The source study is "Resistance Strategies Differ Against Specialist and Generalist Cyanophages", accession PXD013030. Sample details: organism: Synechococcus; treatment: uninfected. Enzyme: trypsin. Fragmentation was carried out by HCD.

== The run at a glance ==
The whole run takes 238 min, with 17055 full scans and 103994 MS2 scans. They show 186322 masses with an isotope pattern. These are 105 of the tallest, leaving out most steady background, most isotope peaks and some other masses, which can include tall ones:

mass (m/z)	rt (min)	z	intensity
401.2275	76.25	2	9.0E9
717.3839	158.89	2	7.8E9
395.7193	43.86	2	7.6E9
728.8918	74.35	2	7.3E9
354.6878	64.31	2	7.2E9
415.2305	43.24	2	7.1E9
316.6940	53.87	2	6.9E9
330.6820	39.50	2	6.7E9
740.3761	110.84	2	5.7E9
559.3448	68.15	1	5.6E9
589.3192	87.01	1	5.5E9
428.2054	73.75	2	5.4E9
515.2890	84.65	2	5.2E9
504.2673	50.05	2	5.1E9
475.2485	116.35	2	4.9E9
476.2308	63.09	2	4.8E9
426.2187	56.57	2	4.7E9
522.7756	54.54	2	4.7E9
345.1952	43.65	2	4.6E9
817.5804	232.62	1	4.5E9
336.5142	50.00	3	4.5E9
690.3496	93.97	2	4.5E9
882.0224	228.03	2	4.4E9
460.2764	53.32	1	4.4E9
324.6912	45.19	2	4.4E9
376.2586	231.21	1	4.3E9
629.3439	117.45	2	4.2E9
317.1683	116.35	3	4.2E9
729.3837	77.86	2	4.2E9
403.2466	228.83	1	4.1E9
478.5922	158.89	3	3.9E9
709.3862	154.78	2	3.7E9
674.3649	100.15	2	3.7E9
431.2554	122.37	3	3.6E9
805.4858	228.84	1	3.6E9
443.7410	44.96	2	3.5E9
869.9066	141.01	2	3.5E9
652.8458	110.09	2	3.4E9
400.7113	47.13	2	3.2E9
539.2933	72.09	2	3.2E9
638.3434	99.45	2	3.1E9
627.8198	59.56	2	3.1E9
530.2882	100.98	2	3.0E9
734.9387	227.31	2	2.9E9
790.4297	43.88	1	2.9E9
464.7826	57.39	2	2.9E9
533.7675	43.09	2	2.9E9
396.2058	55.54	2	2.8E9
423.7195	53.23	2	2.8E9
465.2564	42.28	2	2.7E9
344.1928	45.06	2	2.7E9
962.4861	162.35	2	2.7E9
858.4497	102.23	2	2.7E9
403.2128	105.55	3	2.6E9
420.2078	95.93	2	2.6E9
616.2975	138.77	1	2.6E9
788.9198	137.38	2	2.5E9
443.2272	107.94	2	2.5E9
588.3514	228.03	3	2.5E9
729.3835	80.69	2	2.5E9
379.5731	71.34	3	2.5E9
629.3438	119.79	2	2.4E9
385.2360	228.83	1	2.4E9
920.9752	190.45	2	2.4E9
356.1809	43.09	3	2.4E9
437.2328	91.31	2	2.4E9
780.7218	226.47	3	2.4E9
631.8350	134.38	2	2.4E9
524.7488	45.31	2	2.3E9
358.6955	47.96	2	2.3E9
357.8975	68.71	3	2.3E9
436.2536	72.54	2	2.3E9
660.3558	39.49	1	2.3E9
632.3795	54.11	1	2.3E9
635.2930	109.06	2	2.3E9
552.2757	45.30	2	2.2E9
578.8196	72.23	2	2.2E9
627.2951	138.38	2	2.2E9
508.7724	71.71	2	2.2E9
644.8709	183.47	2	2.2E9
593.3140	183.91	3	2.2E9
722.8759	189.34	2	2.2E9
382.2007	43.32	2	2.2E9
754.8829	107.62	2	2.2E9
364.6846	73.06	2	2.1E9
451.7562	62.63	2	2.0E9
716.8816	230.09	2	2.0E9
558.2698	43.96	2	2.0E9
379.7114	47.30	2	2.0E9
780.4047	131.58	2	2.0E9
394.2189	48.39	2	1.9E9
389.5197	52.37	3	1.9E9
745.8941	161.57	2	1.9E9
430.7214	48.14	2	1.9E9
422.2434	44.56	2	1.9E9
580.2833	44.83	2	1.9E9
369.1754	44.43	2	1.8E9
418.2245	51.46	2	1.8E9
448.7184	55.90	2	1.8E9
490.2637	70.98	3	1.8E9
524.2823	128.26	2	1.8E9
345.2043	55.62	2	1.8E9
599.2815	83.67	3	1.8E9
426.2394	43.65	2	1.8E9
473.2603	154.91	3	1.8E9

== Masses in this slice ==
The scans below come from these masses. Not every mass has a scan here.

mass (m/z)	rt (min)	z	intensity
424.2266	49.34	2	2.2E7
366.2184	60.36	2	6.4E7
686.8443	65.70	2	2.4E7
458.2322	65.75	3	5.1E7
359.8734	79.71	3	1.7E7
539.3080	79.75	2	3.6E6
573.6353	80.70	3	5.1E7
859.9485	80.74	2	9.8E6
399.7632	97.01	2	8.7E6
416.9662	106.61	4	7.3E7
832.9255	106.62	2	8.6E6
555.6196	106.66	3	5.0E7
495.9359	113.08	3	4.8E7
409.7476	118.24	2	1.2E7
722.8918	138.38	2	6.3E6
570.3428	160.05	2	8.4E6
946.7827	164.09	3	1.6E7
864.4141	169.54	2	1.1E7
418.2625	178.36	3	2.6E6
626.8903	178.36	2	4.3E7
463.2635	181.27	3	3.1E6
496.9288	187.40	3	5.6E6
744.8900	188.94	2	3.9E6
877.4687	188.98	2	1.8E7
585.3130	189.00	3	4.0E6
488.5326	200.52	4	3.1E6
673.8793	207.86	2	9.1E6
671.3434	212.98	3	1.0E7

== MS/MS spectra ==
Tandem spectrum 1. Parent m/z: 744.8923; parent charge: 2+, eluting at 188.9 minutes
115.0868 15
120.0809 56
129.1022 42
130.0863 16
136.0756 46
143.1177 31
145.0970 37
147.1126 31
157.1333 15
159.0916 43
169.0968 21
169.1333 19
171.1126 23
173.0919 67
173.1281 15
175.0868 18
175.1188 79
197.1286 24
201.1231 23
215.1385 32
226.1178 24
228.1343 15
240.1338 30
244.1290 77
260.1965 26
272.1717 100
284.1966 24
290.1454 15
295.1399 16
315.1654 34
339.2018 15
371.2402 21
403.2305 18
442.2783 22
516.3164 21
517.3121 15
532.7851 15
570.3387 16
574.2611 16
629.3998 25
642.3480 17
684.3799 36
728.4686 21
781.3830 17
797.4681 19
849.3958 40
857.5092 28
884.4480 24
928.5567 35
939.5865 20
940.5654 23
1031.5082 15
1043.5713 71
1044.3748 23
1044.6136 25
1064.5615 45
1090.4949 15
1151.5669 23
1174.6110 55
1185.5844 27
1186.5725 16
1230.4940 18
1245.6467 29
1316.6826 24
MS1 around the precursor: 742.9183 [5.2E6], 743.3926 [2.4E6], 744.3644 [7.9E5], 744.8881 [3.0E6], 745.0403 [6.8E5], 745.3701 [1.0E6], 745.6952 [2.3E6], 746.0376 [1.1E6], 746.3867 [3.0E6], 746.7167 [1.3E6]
Peak assignments: 175.1188 [y_1] | 290.1454 [y_2] | 403.2305 [y_3] | 516.3164 [y_4] | 629.3998 [y_5] | 728.4686 [y_6] | 857.5092 [y_7] | 928.5567 [y_8] | 1043.5713 [y_9] | 1174.6110 [y_10] | 1245.6467 [y_11] | 1316.6826 [y_12] | 173.0919 [b_2] | 244.1290 [b_3] | 315.1654 [b_4] | 226.1178 [b_3-H2O] | 145.0970 [a_2]
Putative peptide: TAAAMDAEVLLLDR
Posterior probability: 0.99

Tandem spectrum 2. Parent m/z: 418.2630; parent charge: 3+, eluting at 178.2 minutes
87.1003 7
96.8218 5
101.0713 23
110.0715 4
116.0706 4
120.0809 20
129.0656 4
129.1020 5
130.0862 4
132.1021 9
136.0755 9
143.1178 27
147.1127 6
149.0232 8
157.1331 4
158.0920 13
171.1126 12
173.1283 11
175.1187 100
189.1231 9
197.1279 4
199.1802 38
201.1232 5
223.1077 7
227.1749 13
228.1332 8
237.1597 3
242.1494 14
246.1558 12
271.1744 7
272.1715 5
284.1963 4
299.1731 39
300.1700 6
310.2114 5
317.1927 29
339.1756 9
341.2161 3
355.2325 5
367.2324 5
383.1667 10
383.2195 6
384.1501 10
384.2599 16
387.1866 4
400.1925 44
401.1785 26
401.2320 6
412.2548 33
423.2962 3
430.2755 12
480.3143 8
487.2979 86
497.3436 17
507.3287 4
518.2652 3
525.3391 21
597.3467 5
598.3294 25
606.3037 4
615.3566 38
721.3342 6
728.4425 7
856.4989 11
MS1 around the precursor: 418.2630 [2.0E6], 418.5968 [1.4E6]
Peak assignments: 175.1187 [y_1] | 246.1558 [y_2] | 317.1927 [y_3] | 430.2755 [y_4] | 487.2979 [y_5] | 615.3566 [y_6] | 728.4425 [y_7] | 856.4989 [y_9] | 227.1749 [b_2] | 284.1963 [b_3] | 525.3391 [b_6] | 158.0920 [y_1-NH3] | 300.1700 [y_3-NH3] | 598.3294 [y_6-NH3] | 507.3287 [b_6-H2O] | 199.1802 [a_2] | 497.3436 [a_6] | 412.2548 [parent-H2O+++] | 129.0656 [internal GA] | 143.1178 [internal IG-CO] | 171.1126 [internal IG] | 228.1332 [internal GIG] | 242.1494 [internal IQ] | 299.1731 [internal IQG] | 341.2161 [internal IGIG] | 355.2325 [internal IGAI] | 101.0713 [imm(Q)]
Putative peptide: IIGIGAIQGLAAR
Posterior probability: 0.99

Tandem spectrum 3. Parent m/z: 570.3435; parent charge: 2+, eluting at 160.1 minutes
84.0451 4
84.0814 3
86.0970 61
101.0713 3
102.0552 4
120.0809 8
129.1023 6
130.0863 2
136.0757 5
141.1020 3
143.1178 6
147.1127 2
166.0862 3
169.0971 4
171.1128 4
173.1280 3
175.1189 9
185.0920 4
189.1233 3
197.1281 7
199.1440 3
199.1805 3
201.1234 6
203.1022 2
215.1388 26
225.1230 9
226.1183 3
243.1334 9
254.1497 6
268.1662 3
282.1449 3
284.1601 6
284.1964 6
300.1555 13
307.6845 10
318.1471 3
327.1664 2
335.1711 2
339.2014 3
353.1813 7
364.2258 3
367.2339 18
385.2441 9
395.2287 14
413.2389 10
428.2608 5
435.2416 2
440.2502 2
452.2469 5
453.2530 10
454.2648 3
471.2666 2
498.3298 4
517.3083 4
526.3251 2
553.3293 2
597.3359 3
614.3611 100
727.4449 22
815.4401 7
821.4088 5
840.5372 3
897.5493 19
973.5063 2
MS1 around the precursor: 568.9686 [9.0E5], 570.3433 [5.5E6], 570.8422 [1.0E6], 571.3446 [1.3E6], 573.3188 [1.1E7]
Peak assignments: 175.1189 [y_1] | 517.3083 [y_5] | 614.3611 [y_6] | 307.6845 [y_6++] | 727.4449 [y_7] | 364.2258 [y_7++] | 897.5493 [y_9] | 243.1334 [b_2] | 300.1555 [b_3] | 413.2389 [b_4] | 526.3251 [b_5] | 597.3359 [y_6-NH3] | 225.1230 [b_2-H2O] | 282.1449 [b_3-H2O] | 395.2287 [b_4-H2O] | 102.0552 [a_1] | 215.1388 [a_2] | 385.2441 [a_4] | 498.3298 [a_5] | 143.1178 [internal LG-CO] | 171.1128 [internal LG] | 226.1183 [internal PGA] | 268.1662 [internal LPG] | 284.1964 [internal LGL] | 339.2014 [internal LPGA] | 440.2502 [internal PGALT] | 84.0451 [imm(E-H2O)] | 86.0970 [imm(L/I)]
Putative peptide: ELGLLPGALTR
Posterior probability: 0.99

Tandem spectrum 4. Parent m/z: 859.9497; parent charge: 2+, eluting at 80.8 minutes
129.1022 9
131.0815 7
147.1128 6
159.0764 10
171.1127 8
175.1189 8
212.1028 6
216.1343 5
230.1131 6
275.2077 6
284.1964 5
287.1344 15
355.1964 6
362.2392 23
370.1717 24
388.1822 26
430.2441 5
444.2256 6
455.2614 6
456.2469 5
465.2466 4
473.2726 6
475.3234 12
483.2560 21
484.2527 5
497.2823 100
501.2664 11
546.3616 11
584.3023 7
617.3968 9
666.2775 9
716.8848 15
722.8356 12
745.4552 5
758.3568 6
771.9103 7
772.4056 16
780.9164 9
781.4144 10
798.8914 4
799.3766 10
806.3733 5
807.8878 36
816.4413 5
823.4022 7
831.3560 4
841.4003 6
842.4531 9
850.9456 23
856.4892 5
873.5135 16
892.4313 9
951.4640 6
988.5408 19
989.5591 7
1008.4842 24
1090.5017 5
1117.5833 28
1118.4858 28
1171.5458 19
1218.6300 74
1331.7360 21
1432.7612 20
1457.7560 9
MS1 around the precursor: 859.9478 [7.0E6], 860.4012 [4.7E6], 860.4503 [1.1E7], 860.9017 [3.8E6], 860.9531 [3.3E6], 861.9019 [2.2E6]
Peak assignments: 147.1128 [y_1] | 275.2077 [y_2] | 362.2392 [y_3] | 475.3234 [y_4] | 546.3616 [y_5] | 617.3968 [y_6] | 745.4552 [y_7] | 873.5135 [y_8] | 988.5408 [y_9] | 1117.5833 [y_10] | 1218.6300 [y_11] | 1432.7612 [y_13] | 716.8848 [y_13++] | 780.9164 [y_14++] | 159.0764 [b_2] | 287.1344 [b_3] | 388.1822 [b_4] | 501.2664 [b_5] | 129.1022 [y_1-H2O] | 856.4892 [y_8-NH3] | 771.9103 [y_14-H2O++] | 772.4056 [y_14-NH3++] | 370.1717 [b_4-H2O] | 483.2560 [b_5-H2O] | 584.3023 [b_6-H2O] | 131.0815 [a_2] | 473.2726 [a_5] | 850.9456 [parent-H2O++] | 212.1028 [internal QT-H2O] | 216.1343 [internal SK] | 230.1131 [internal QT] | 781.4144 [y_14++ isotope]
Putative peptide: SAQTLTEDQQAALSKK
Posterior probability: 0.99

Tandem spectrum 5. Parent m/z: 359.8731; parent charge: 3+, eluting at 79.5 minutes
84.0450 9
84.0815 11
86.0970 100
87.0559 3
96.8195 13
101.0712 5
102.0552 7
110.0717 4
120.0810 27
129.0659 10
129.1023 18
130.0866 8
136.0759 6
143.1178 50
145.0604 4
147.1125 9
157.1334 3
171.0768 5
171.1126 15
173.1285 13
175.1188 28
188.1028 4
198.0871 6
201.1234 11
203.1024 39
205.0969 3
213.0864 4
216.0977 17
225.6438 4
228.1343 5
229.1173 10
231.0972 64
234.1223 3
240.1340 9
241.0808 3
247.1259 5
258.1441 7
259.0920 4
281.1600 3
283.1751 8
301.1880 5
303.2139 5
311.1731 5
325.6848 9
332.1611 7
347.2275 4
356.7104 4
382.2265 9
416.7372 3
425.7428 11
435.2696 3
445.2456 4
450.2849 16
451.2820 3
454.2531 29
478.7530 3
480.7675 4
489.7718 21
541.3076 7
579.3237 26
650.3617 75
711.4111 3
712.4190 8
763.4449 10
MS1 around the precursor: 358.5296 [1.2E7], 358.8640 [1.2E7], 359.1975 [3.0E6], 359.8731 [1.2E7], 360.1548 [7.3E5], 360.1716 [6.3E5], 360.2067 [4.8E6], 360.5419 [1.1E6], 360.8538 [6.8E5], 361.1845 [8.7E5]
Peak assignments: 175.1188 [y_1] | 303.2139 [y_2] | 450.2849 [y_3] | 225.6438 [y_3++] | 579.3237 [y_4] | 650.3617 [y_5] | 325.6848 [y_5++] | 763.4449 [y_6] | 382.2265 [y_6++] | 425.7428 [y_7++] | 454.2531 [y_8++] | 489.7718 [y_9++] | 171.1126 [b_2] | 228.1343 [b_3] | 281.1600 [y_4-H2O++] | 416.7372 [y_7-H2O++] | 445.2456 [y_8-H2O++] | 480.7675 [y_9-H2O++] | 143.1178 [a_2] | 101.0712 [internal AG-CO] | 129.0659 [internal AG] | 145.0604 [internal GS] | 173.1285 [internal SI-CO] | 198.0871 [internal AGS-H2O] | 201.1234 [internal SI] | 216.0977 [internal AGS] | 240.1340 [internal GSI-H2O] | 258.1441 [internal GSI] | 84.0450 [imm(E-H2O)] | 84.0815 [imm(K-NH3)] | 86.0970 [imm(L/I)] | 102.0552 [imm(E)] | 120.0810 [imm(F)]
Putative peptide: VAGSIAEFKR
Posterior probability: 0.99

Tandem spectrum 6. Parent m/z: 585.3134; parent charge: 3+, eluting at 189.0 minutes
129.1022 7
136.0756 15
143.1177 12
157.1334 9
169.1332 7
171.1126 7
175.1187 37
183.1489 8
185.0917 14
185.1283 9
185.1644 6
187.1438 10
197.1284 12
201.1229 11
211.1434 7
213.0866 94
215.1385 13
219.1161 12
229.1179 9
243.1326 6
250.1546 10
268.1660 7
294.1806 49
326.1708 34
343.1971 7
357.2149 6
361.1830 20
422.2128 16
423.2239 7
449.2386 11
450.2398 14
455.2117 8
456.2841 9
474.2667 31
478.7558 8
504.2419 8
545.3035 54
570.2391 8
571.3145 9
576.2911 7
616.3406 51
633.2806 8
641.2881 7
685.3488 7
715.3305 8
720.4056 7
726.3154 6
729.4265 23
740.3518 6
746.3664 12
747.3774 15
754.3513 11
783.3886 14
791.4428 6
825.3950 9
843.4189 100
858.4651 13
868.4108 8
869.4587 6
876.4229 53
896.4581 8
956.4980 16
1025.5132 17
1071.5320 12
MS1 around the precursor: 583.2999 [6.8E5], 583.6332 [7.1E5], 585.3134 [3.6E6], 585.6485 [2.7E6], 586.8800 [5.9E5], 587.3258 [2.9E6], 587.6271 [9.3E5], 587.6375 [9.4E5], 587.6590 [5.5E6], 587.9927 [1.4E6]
Peak assignments: 175.1187 [y_1] | 361.1830 [y_3] | 474.2667 [y_4] | 545.3035 [y_5] | 616.3406 [y_6] | 729.4265 [y_7] | 858.4651 [y_8] | 215.1385 [b_2] | 357.2149 [b_4] | 456.2841 [b_5] | 571.3145 [b_6] | 783.3886 [b_8] | 1025.5132 [b_10] | 197.1284 [b_2-H2O] | 268.1660 [b_3-H2O] | 187.1438 [a_2] | 326.1708 [internal PDL] | 343.1971 [internal TAAV] | 455.2117 [internal PDLE]
Putative peptide: ITAAVDPDLELAAIADR
Posterior probability: 0.99

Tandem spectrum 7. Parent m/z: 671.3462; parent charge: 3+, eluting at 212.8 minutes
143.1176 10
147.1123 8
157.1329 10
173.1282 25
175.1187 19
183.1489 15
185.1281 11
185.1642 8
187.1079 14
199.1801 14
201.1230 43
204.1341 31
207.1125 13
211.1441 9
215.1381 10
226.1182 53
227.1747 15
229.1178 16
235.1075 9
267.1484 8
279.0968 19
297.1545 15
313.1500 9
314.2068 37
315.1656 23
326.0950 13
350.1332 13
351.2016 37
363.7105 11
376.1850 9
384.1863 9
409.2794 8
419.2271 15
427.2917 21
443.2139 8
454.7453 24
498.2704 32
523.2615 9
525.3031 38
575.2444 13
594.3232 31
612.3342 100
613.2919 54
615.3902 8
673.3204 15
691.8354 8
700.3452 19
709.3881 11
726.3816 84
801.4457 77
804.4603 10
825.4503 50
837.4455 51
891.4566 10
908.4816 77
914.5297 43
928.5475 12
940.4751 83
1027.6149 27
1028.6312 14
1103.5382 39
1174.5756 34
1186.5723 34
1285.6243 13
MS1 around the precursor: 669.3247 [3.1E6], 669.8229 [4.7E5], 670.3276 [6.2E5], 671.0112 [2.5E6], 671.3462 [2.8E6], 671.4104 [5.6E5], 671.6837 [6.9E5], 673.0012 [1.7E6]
Peak assignments: 147.1123 [y_1] | 204.1341 [y_2] | 351.2016 [y_3] | 498.2704 [y_4] | 613.2919 [y_5] | 726.3816 [y_6] | 825.4503 [y_7] | 940.4751 [y_8] | 1103.5382 [y_9] | 1174.5756 [y_10] | 700.3452 [y_12++] | 315.1656 [b_3] | 525.3031 [b_5] | 612.3342 [b_6] | 709.3881 [b_7] | 837.4455 [b_8] | 419.2271 [b_8++] | 908.4816 [b_9] | 454.7453 [b_9++] | 1186.5723 [b_11] | 187.1079 [y_2-NH3] | 691.8354 [y_12-NH3++] | 297.1545 [b_3-H2O] | 594.3232 [b_6-H2O] | 891.4566 [b_9-NH3] | 173.1282 [internal IS-CO] | 183.1489 [internal PI-CO] | 201.1230 [internal IS] | 207.1125 [internal AY-CO] | 211.1441 [internal PI] | 226.1182 [internal PQ] | 229.1178 [internal LD] | 235.1075 [internal AY] | 279.0968 [internal YD] | 313.1500 [internal SPQ] | 350.1332 [internal AYD] | 376.1850 [internal LDF] | 384.1863 [internal SPQA] | 443.2139 [internal DVLD] | 575.2444 [internal PQAYD]
Putative peptide: KGEPISPQAYDVLDFFGK selected as M+1
Posterior probability: 0.99

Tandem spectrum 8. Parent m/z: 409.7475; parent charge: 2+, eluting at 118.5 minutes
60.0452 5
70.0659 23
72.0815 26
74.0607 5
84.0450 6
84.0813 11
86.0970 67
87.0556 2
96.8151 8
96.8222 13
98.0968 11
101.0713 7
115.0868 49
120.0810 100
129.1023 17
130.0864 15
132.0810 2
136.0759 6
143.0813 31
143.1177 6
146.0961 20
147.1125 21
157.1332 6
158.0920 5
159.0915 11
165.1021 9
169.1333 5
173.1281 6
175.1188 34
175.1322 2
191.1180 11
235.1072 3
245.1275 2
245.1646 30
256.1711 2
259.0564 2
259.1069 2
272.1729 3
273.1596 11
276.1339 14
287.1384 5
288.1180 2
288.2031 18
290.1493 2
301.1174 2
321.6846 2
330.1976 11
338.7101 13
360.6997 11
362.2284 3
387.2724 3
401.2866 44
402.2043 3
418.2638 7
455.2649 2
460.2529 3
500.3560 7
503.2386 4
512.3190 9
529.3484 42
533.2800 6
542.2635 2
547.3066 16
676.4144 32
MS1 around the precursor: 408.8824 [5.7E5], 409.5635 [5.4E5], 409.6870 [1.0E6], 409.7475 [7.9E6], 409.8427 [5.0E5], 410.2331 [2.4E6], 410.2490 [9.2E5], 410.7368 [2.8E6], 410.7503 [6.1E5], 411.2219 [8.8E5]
Peak assignments: 175.1188 [y_1] | 288.2031 [y_2] | 401.2866 [y_3] | 529.3484 [y_4] | 676.4144 [y_5] | 338.7101 [y_5++] | 143.0813 [b_2] | 290.1493 [b_3] | 158.0920 [y_1-NH3] | 512.3190 [y_4-NH3] | 330.1976 [y_5-NH3++] | 115.0868 [a_2] | 276.1339 [internal FQ] | 460.2529 [internal AFQL] | 84.0450 [imm(Q-NH3)] | 86.0970 [imm(L/I)] | 101.0713 [imm(Q)] | 120.0810 [imm(F)]
Putative peptide: AAFQLIR
Posterior probability: 0.95

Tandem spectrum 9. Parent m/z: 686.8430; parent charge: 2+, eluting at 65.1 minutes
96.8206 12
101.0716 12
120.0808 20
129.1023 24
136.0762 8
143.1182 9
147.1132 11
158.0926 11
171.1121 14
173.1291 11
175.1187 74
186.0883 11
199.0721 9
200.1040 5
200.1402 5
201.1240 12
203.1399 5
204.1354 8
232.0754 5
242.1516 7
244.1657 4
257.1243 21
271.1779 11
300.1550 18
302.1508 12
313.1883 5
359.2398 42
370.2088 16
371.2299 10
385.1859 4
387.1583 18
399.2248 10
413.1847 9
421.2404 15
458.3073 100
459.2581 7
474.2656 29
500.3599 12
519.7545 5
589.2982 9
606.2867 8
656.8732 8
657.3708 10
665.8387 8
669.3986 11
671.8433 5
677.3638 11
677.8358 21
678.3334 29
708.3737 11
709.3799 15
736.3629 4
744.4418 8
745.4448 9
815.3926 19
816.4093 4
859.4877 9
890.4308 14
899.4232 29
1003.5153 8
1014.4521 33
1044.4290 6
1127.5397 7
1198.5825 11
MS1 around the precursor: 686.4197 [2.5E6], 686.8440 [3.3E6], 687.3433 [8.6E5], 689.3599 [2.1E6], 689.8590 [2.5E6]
Peak assignments: 175.1187 [y_1] | 359.2398 [y_3] | 474.2656 [y_4] | 589.2982 [y_5] | 815.3926 [y_7] | 201.1240 [b_2] | 899.4232 [b_8] | 1014.4521 [b_9] | 1127.5397 [b_10] | 1198.5825 [b_11] | 158.0926 [y_1-NH3] | 173.1291 [a_2] | 677.8358 [parent-H2O++] | 678.3334 [parent-NH3++] | 300.1550 [internal DIA]
Putative peptide: SLSNRPEDDIAR
Posterior probability: 0.99

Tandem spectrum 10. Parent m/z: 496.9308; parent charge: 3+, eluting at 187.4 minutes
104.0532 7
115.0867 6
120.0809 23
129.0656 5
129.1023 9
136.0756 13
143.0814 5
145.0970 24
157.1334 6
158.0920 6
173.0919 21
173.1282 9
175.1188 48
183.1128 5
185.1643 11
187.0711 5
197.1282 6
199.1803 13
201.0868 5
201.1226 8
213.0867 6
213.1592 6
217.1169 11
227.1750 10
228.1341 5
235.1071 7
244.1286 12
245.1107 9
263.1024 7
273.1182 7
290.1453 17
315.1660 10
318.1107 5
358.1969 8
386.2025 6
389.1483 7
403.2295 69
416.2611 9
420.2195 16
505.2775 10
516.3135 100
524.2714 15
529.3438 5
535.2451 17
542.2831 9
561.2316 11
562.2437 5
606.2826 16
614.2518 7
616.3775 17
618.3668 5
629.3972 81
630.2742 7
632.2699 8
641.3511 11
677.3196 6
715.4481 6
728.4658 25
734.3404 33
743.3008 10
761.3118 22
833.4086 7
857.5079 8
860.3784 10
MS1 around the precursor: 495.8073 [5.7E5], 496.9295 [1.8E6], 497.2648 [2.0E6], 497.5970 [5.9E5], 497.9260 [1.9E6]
The same neutral mass as scan 1, in a different charge state, but 2 min earlier. Recurring here: scan 1's b_4, y_1, y_2, y_3, y_4, y_5, y_6 and y_7.
Peak assignments: 175.1188 [y_1] | 290.1453 [y_2] | 403.2295 [y_3] | 516.3135 [y_4] | 629.3972 [y_5] | 728.4658 [y_6] | 857.5079 [y_7] | 173.0919 [b_2] | 244.1286 [b_3] | 315.1660 [b_4] | 561.2316 [b_6] | 632.2699 [b_7] | 761.3118 [b_8] | 860.3784 [b_9] | 158.0920 [y_1-NH3] | 273.1182 [y_2-NH3] | 386.2025 [y_3-NH3] | 743.3008 [b_8-H2O] | 145.0970 [a_2] | 115.0867 [internal AA-CO] | 143.0814 [internal AA] | 185.1643 [internal VL-CO] | 187.0711 [internal DA] | 199.1803 [internal LL-CO] | 201.0868 [internal AE] | 213.1592 [internal VL] | 227.1750 [internal LL] | 318.1107 [internal AMD] | 389.1483 [internal AAMD] | 104.0532 [imm(M)]
Putative peptide: TAAAMDAEVLLLDR
Posterior probability: 0.99

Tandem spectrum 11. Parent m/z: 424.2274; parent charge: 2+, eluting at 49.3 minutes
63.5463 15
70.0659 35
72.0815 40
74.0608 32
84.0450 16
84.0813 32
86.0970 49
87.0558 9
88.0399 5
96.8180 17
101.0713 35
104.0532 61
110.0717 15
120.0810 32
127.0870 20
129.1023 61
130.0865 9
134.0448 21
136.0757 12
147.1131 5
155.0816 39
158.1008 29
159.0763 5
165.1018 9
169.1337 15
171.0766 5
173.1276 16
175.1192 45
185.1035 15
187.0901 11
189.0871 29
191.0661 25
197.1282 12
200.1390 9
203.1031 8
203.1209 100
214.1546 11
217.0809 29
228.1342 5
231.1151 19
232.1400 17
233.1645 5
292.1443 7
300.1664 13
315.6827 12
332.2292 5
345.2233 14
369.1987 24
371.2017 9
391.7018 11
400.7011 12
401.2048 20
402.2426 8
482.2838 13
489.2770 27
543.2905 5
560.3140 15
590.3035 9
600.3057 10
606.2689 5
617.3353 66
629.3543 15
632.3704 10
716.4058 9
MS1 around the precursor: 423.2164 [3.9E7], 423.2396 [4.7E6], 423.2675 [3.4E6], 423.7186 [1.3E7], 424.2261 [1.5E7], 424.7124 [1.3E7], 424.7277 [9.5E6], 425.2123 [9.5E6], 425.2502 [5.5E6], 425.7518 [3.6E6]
Peak assignments: 175.1192 [y_1] | 402.2426 [y_3] | 489.2770 [y_4] | 617.3353 [y_5] | 716.4058 [y_6] | 231.1151 [b_2] | 600.3057 [y_5-NH3] | 300.1664 [y_5-H2O++] | 203.1209 [a_2] | 72.0815 [imm(V)] | 84.0450 [imm(Q-NH3)] | 86.0970 [imm(L/I)] | 87.0558 [imm(N)] | 101.0713 [imm(Q)] | 104.0532 [imm(M)]
Putative peptide: MVQSNLR
Posterior probability: 0.99

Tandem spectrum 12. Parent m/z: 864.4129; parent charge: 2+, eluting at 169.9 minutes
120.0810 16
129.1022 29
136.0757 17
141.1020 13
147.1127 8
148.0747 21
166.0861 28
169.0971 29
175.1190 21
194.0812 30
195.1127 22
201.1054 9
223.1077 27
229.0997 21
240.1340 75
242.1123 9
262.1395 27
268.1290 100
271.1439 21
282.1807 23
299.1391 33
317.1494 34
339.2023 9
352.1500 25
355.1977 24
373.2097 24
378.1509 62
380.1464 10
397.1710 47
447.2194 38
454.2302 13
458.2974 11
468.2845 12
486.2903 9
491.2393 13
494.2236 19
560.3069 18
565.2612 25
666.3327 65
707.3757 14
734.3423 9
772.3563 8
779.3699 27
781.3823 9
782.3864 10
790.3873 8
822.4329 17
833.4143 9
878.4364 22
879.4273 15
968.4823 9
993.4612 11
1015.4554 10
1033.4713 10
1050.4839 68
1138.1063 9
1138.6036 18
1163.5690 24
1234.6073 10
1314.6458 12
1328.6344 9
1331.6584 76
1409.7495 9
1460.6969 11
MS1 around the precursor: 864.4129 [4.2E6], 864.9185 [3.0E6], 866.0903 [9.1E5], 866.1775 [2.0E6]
Peak assignments: 175.1190 [y_1] | 1015.4554 [y_10] | 1328.6344 [y_13] | 734.3423 [y_15-NH3++] | 120.0810 [imm(F)] | 136.0757 [imm(Y)]
Putative peptide: GWGVVDVNYGGSTGFGR
Posterior probability: 0.60

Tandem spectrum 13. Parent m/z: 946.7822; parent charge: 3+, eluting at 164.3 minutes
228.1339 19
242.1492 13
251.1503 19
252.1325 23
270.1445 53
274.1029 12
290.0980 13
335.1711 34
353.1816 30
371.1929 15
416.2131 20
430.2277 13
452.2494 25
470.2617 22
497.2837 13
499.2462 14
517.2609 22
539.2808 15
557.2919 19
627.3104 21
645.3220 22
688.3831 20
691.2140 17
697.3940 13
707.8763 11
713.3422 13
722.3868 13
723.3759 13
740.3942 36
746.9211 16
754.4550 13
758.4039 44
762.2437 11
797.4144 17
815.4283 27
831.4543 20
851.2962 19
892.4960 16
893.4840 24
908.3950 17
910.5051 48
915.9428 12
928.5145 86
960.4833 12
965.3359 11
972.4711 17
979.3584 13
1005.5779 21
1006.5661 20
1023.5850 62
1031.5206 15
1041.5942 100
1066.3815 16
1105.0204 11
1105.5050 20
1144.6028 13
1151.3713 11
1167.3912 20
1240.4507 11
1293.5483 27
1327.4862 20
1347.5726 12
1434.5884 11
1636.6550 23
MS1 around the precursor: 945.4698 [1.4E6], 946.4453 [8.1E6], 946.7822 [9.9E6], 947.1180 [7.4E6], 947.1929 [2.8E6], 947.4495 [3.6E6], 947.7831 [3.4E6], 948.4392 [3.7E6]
Peak assignments: 851.2962 [y_9] | 979.3584 [y_10] | 1066.3815 [y_11] | 1240.4507 [y_13] | 1327.4862 [y_14] | 416.2131 [b_4] | 517.2609 [b_5] | 645.3220 [b_6] | 758.4039 [b_7] | 815.4283 [b_8] | 928.5145 [b_9] | 1041.5942 [b_10] | 270.1445 [b_3-H2O] | 499.2462 [b_5-H2O] | 627.3104 [b_6-H2O] | 740.3942 [b_7-H2O] | 797.4144 [b_8-H2O] | 910.5051 [b_9-H2O] | 1023.5850 [b_10-H2O] | 228.1339 [internal VQ] | 242.1492 [internal QL] | 274.1029 [internal SDA] | 290.0980 [internal SSD] | 371.1929 [internal PATT] | 430.2277 [internal TVQT] | 470.2617 [internal PATTV] | 557.2919 [internal PATTVS]
Putative peptide: STVQTQLGLLPATTVSSSSQGDDNSSDAA selected as M+1
Posterior probability: 0.90

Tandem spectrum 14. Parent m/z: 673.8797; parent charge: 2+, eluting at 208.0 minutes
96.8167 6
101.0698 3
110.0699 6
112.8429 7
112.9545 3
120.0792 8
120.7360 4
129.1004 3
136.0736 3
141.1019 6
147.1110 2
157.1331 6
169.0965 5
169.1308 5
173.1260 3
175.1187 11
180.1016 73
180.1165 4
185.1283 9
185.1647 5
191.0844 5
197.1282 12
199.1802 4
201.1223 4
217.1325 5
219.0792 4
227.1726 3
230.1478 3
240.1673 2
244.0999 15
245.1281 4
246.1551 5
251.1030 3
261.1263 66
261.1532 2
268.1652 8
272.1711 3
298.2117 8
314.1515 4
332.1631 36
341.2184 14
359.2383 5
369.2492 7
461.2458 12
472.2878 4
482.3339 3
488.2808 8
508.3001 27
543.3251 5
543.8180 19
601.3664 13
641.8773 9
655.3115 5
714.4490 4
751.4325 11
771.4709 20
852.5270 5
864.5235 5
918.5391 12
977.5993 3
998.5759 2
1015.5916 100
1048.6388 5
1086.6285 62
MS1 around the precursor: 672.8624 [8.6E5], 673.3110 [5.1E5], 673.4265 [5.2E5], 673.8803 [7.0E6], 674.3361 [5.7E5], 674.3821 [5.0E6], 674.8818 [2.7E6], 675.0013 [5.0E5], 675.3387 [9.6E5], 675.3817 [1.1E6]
Peak assignments: 175.1187 [y_1] | 246.1551 [y_2] | 359.2383 [y_3] | 488.2808 [y_4] | 601.3664 [y_5] | 714.4490 [y_6] | 771.4709 [y_7] | 918.5391 [y_8] | 1015.5916 [y_9] | 508.3001 [y_9++] | 1086.6285 [y_10] | 543.8180 [y_10++] | 261.1263 [b_2] | 332.1631 [b_3] | 197.1282 [b_2-CH4SO] | 268.1652 [b_3-CH4SO] | 314.1515 [b_3-H2O] | 641.8773 [parent-CH4SO++] | 141.1019 [internal AP-CO] | 157.1331 [internal IA-CO] | 169.0965 [internal AP] | 185.1283 [internal IA] | 191.0844 [internal M(+15.99)A-CO] | 199.1802 [internal IL-CO] | 217.1325 [internal PF-CO] | 219.0792 [internal M(+15.99)A] | 227.1726 [internal IL] | 245.1281 [internal PF] | 120.0792 [imm(F)]
Putative peptide: LM(+15.99)APFGILEIAR
Posterior probability: 0.99

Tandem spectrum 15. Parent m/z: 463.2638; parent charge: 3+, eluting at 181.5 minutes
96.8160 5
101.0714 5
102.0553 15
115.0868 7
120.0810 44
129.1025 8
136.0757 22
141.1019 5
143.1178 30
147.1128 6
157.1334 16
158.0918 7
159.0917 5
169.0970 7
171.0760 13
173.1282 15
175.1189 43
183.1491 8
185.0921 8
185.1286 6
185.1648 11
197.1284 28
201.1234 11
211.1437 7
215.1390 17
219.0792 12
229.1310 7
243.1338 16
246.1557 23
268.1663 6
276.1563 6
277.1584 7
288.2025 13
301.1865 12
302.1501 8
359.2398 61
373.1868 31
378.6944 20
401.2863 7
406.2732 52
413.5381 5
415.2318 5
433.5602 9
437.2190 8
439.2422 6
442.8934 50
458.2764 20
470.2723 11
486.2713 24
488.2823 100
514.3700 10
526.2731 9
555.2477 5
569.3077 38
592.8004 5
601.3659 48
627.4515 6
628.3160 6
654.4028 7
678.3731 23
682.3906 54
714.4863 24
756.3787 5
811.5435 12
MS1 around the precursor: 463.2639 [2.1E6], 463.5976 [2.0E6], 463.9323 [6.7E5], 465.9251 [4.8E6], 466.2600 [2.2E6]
Relative to scan 14, the neutral mass is about 41.02 Da heavier. Recurring here: that scan's y_1, y_2, y_3, y_4 and y_5. Shifted by that mass: scan 14's b_2 to 302.1501, b_3 to 373.1868.
Peak assignments: 175.1189 [y_1] | 246.1557 [y_2] | 359.2398 [y_3] | 488.2823 [y_4] | 601.3659 [y_5] | 301.1865 [y_5++] | 302.1501 [b_2] | 373.1868 [b_3] | 158.0918 [y_1-NH3] | 229.1310 [y_2-NH3] | 470.2723 [y_4-H2O] | 143.1178 [a_1] | 415.2318 [internal PFGI] | 102.0553 [imm(E)] | 120.0810 [imm(F)]
Putative peptide: (+57.02)-LMAPFGILEIAR
Posterior probability: 0.65
Alternatives: LM(+57.02)APFGILEIAR - 0.05
The fragments leave the site open.

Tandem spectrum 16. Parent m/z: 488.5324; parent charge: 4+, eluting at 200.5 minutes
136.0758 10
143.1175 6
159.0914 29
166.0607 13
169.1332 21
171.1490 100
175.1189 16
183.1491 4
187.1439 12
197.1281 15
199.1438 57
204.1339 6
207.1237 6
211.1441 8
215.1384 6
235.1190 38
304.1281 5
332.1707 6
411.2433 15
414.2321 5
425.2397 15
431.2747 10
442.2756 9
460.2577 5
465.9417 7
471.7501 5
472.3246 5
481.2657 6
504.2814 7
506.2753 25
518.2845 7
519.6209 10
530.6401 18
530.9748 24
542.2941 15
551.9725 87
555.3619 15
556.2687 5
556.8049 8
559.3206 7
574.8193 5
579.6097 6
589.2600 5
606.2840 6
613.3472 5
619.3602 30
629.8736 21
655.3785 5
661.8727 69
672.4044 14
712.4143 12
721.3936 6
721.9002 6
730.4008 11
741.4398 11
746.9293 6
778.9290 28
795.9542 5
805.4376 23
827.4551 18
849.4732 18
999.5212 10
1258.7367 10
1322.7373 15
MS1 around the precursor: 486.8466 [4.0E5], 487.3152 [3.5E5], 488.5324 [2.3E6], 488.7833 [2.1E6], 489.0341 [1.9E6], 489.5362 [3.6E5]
Peak assignments: 175.1189 [y_1] | 506.2753 [y_4] | 619.3602 [y_5] | 805.4376 [y_6] | 471.7501 [y_7++] | 999.5212 [y_8] | 556.8049 [y_9++] | 613.3472 [y_10++] | 1322.7373 [y_11] | 661.8727 [y_11++] | 730.4008 [y_12++] | 778.9290 [y_13++] | 519.6209 [y_13+++] | 827.4551 [y_14++] | 551.9725 [y_14+++] | 414.2321 [y_14++++] | 199.1438 [b_2] | 442.2756 [y_4-CH4SO] | 555.3619 [y_5-CH4SO] | 741.4398 [y_6-CH4SO] | 1258.7367 [y_11-CH4SO] | 629.8736 [y_11-CH4SO++] | 746.9293 [y_13-CH4SO++] | 171.1490 [a_2] | 169.1332 [internal VP-CO] | 183.1491 [internal PL-CO] | 197.1281 [internal VP] | 207.1237 [internal PH-CO] | 211.1441 [internal PL] | 235.1190 [internal PH] | 332.1707 [internal PPH] | 159.0914 [imm(W)]
Putative peptide: VVVPPHPLIGHWLAM(+15.99)LR
Posterior probability: 0.99

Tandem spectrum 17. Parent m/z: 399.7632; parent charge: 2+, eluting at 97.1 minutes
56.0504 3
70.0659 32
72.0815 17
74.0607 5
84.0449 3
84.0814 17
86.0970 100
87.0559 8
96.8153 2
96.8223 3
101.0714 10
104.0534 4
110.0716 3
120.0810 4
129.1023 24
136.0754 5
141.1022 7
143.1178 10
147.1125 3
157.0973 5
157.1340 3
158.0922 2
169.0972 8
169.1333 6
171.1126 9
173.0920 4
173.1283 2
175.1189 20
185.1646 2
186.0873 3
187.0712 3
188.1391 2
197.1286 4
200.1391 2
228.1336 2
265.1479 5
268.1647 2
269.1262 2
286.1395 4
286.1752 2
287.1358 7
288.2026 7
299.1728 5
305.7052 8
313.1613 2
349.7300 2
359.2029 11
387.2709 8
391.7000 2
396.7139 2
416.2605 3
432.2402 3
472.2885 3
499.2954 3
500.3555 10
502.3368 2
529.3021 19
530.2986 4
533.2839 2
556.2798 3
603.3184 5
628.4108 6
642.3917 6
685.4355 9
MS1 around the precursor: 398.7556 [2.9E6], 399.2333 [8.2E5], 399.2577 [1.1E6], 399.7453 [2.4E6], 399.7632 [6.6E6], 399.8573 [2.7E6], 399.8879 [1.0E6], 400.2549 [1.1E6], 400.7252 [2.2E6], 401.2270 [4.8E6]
Peak assignments: 175.1189 [y_1] | 288.2026 [y_2] | 387.2709 [y_3] | 500.3555 [y_4] | 628.4108 [y_5] | 685.4355 [y_6] | 171.1126 [b_2] | 299.1728 [b_3] | 158.0922 [y_1-NH3] | 143.1178 [a_2] | 186.0873 [internal GQ] | 72.0815 [imm(V)] | 84.0449 [imm(Q-NH3)] | 86.0970 [imm(L/I)] | 101.0714 [imm(Q)]
Putative peptide: LGQIVLR
Posterior probability: 0.99

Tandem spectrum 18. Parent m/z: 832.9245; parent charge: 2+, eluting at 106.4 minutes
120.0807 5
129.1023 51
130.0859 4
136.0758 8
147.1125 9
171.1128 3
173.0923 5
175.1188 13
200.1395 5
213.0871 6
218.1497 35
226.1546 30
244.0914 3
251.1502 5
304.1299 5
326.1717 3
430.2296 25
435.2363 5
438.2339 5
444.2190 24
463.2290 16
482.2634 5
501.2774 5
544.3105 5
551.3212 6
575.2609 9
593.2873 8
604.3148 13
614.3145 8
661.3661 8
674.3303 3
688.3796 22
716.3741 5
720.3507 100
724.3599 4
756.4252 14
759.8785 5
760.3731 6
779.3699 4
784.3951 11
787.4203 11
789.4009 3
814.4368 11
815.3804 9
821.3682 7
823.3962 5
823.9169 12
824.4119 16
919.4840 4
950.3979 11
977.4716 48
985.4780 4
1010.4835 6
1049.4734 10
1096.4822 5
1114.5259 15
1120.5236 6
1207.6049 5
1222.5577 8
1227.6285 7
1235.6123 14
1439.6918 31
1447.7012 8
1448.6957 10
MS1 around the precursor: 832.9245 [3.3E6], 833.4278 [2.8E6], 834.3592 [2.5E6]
Peak assignments: 147.1125 [y_1] | 218.1497 [y_2] | 430.2296 [y_4] | 593.2873 [y_5] | 779.3699 [y_6] | 977.4716 [y_8] | 1114.5259 [y_9] | 1227.6285 [y_10] | 614.3145 [y_10++] | 1439.6918 [y_12] | 720.3507 [y_12++] | 784.3951 [y_13++] | 226.1546 [b_2] | 438.2339 [b_4] | 551.3212 [b_5] | 688.3796 [b_6] | 1235.6123 [b_10] | 1447.7012 [b_12] | 724.3599 [b_12++] | 759.8785 [b_13++] | 129.1023 [y_1-H2O] | 130.0859 [y_1-NH3] | 200.1395 [y_2-H2O] | 435.2363 [b_8-NH3++] | 823.9169 [parent-H2O++] | 824.4119 [parent-NH3++] | 213.0871 [internal PD] | 251.1502 [internal IH] | 326.1717 [internal PDI] | 463.2290 [internal PDIH] | 136.0758 [imm(Y)] | 760.3731 [b_13++ isotope] | 1448.6957 [b_12 isotope]
Putative peptide: PKPDIHPTWYPDAK
Posterior probability: 0.99

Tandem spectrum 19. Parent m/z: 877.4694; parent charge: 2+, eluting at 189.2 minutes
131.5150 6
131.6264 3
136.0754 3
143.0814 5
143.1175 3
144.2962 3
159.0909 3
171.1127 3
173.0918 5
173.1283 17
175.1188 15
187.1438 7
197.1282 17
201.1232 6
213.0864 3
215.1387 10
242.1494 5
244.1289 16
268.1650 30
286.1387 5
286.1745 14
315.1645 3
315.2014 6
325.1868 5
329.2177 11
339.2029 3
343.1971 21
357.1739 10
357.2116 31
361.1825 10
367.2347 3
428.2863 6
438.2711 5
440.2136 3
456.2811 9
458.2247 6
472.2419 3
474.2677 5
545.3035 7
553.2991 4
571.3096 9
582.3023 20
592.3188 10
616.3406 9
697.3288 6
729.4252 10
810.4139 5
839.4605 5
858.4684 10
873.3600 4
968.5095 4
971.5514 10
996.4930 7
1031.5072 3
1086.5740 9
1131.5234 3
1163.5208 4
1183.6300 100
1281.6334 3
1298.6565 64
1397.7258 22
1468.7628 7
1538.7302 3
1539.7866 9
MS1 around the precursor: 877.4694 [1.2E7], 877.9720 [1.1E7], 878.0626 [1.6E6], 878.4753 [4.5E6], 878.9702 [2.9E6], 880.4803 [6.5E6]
The same neutral mass as scan 6, at another charge and at about the same time. Recurring here: scan 6's b_6, y_1, y_3, y_4, y_5, y_6, y_7 and y_8.
Peak assignments: 175.1188 [y_1] | 361.1825 [y_3] | 474.2677 [y_4] | 545.3035 [y_5] | 616.3406 [y_6] | 729.4252 [y_7] | 858.4684 [y_8] | 971.5514 [y_9] | 1086.5740 [y_10] | 1183.6300 [y_11] | 592.3188 [y_11++] | 1298.6565 [y_12] | 1397.7258 [y_13] | 1468.7628 [y_14] | 1539.7866 [y_15] | 215.1387 [b_2] | 286.1745 [b_3] | 357.2116 [b_4] | 456.2811 [b_5] | 571.3096 [b_6] | 1281.6334 [y_12-NH3] | 197.1282 [b_2-H2O] | 268.1650 [b_3-H2O] | 339.2029 [b_4-H2O] | 438.2711 [b_5-H2O] | 553.2991 [b_6-H2O] | 187.1438 [a_2] | 329.2177 [a_4] | 428.2863 [a_5] | 143.0814 [internal AA] | 143.1175 [internal AV-CO] | 171.1127 [internal AV] | 173.0918 [internal TA] | 213.0864 [internal DP] | 242.1494 [internal AAV] | 244.1289 [internal TAA] | 286.1387 [internal AVD] | 343.1971 [internal TAAV] | 357.1739 [internal AAVD]
Putative peptide: ITAAVDPDLELAAIADR
Posterior probability: 0.99

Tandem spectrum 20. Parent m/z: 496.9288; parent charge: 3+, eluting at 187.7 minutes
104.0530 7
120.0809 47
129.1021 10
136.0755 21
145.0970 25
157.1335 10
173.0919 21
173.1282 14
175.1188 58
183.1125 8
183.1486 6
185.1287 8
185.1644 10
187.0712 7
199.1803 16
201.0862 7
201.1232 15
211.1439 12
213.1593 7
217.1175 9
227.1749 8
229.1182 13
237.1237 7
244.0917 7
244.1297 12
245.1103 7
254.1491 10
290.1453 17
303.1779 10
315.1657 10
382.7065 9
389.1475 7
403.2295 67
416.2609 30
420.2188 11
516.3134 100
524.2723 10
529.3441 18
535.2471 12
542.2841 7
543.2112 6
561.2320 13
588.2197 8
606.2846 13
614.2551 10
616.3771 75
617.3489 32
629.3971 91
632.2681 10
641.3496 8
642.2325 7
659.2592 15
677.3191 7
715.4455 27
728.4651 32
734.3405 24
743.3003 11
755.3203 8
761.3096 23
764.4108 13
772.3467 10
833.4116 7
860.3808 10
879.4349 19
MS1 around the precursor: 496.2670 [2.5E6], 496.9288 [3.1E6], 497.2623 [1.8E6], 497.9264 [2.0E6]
Same neutral mass as scan 1, in a different charge state. Recurring here: scan 1's b_3, b_4, y_1, y_2, y_3, y_4, y_5 and y_6.
Peak assignments: 175.1188 [y_1] | 290.1453 [y_2] | 403.2295 [y_3] | 516.3134 [y_4] | 629.3971 [y_5] | 728.4651 [y_6] | 173.0919 [b_2] | 244.1297 [b_3] | 315.1657 [b_4] | 561.2320 [b_6] | 632.2681 [b_7] | 761.3096 [b_8] | 860.3808 [b_9] | 614.2551 [b_7-H2O] | 743.3003 [b_8-H2O] | 145.0970 [a_2] | 185.1644 [internal VL-CO] | 187.0712 [internal DA] | 199.1803 [internal LL-CO] | 201.0862 [internal AE] | 201.1232 [internal EV-CO] | 213.1593 [internal VL] | 227.1749 [internal LL] | 229.1182 [internal EV] | 389.1475 [internal AAMD] | 104.0530 [imm(M)]
Putative peptide: TAAAMDAEVLLLDR
Posterior probability: 0.99

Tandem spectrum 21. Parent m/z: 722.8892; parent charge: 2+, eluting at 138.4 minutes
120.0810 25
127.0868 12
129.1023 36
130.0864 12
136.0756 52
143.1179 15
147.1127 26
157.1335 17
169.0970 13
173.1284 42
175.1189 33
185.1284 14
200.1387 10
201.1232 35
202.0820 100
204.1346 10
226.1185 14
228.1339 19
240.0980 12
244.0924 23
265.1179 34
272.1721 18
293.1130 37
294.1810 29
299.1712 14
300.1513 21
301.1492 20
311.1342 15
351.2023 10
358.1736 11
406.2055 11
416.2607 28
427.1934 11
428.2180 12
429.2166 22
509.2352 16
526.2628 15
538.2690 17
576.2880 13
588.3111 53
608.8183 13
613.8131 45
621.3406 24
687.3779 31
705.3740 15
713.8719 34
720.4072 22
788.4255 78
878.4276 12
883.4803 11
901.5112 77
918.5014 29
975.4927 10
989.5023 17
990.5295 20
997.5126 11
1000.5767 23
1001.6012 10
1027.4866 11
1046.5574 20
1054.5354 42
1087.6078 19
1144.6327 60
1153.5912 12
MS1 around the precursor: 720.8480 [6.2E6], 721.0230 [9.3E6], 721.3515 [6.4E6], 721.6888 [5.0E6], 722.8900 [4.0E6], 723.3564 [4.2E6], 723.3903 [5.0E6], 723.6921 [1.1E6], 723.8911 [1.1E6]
Peak assignments: 175.1189 [y_1] | 416.2607 [y_4] | 588.3111 [y_6] | 687.3779 [y_7] | 788.4255 [y_8] | 901.5112 [y_9] | 1000.5767 [y_10] | 1087.6078 [y_11] | 1144.6327 [y_12] | 202.0820 [b_2] | 301.1492 [b_3] | 358.1736 [b_4] | 427.1934 [b_5-H2O] | 526.2628 [b_6-H2O]
Putative peptide: SNVGSVLTVGDGIAR
Posterior probability: 0.99

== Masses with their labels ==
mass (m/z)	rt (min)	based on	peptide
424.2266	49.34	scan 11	MVQSNLR
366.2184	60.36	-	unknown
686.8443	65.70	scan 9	SLSNRPEDDIAR
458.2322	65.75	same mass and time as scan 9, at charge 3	SLSNRPEDDIAR
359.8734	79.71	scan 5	VAGSIAEFKR
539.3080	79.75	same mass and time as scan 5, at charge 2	VAGSIAEFKR
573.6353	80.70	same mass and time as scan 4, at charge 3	SAQTLTEDQQAALSKK
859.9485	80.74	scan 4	SAQTLTEDQQAALSKK
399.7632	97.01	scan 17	LGQIVLR
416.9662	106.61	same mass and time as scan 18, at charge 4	PKPDIHPTWYPDAK
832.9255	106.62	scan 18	PKPDIHPTWYPDAK
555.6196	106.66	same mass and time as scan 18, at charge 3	PKPDIHPTWYPDAK
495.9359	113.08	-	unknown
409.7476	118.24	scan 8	AAFQLIR
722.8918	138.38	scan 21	SNVGSVLTVGDGIAR
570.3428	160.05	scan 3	ELGLLPGALTR
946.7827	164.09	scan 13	STVQTQLGLLPATTVSSSSQGDDNSSDAA selected as M+1
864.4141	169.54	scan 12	GWGVVDVNYGGSTGFGR (uncertain)
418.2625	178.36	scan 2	IIGIGAIQGLAAR
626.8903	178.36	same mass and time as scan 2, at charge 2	IIGIGAIQGLAAR
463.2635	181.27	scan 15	(+57.02)-LMAPFGILEIAR (uncertain)
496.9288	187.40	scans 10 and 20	TAAAMDAEVLLLDR
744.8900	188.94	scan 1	TAAAMDAEVLLLDR
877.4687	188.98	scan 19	ITAAVDPDLELAAIADR
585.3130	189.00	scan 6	ITAAVDPDLELAAIADR
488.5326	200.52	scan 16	VVVPPHPLIGHWLAM(+15.99)LR
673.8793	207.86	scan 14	LM(+15.99)APFGILEIAR
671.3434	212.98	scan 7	KGEPISPQAYDVLDFFGK selected as M+1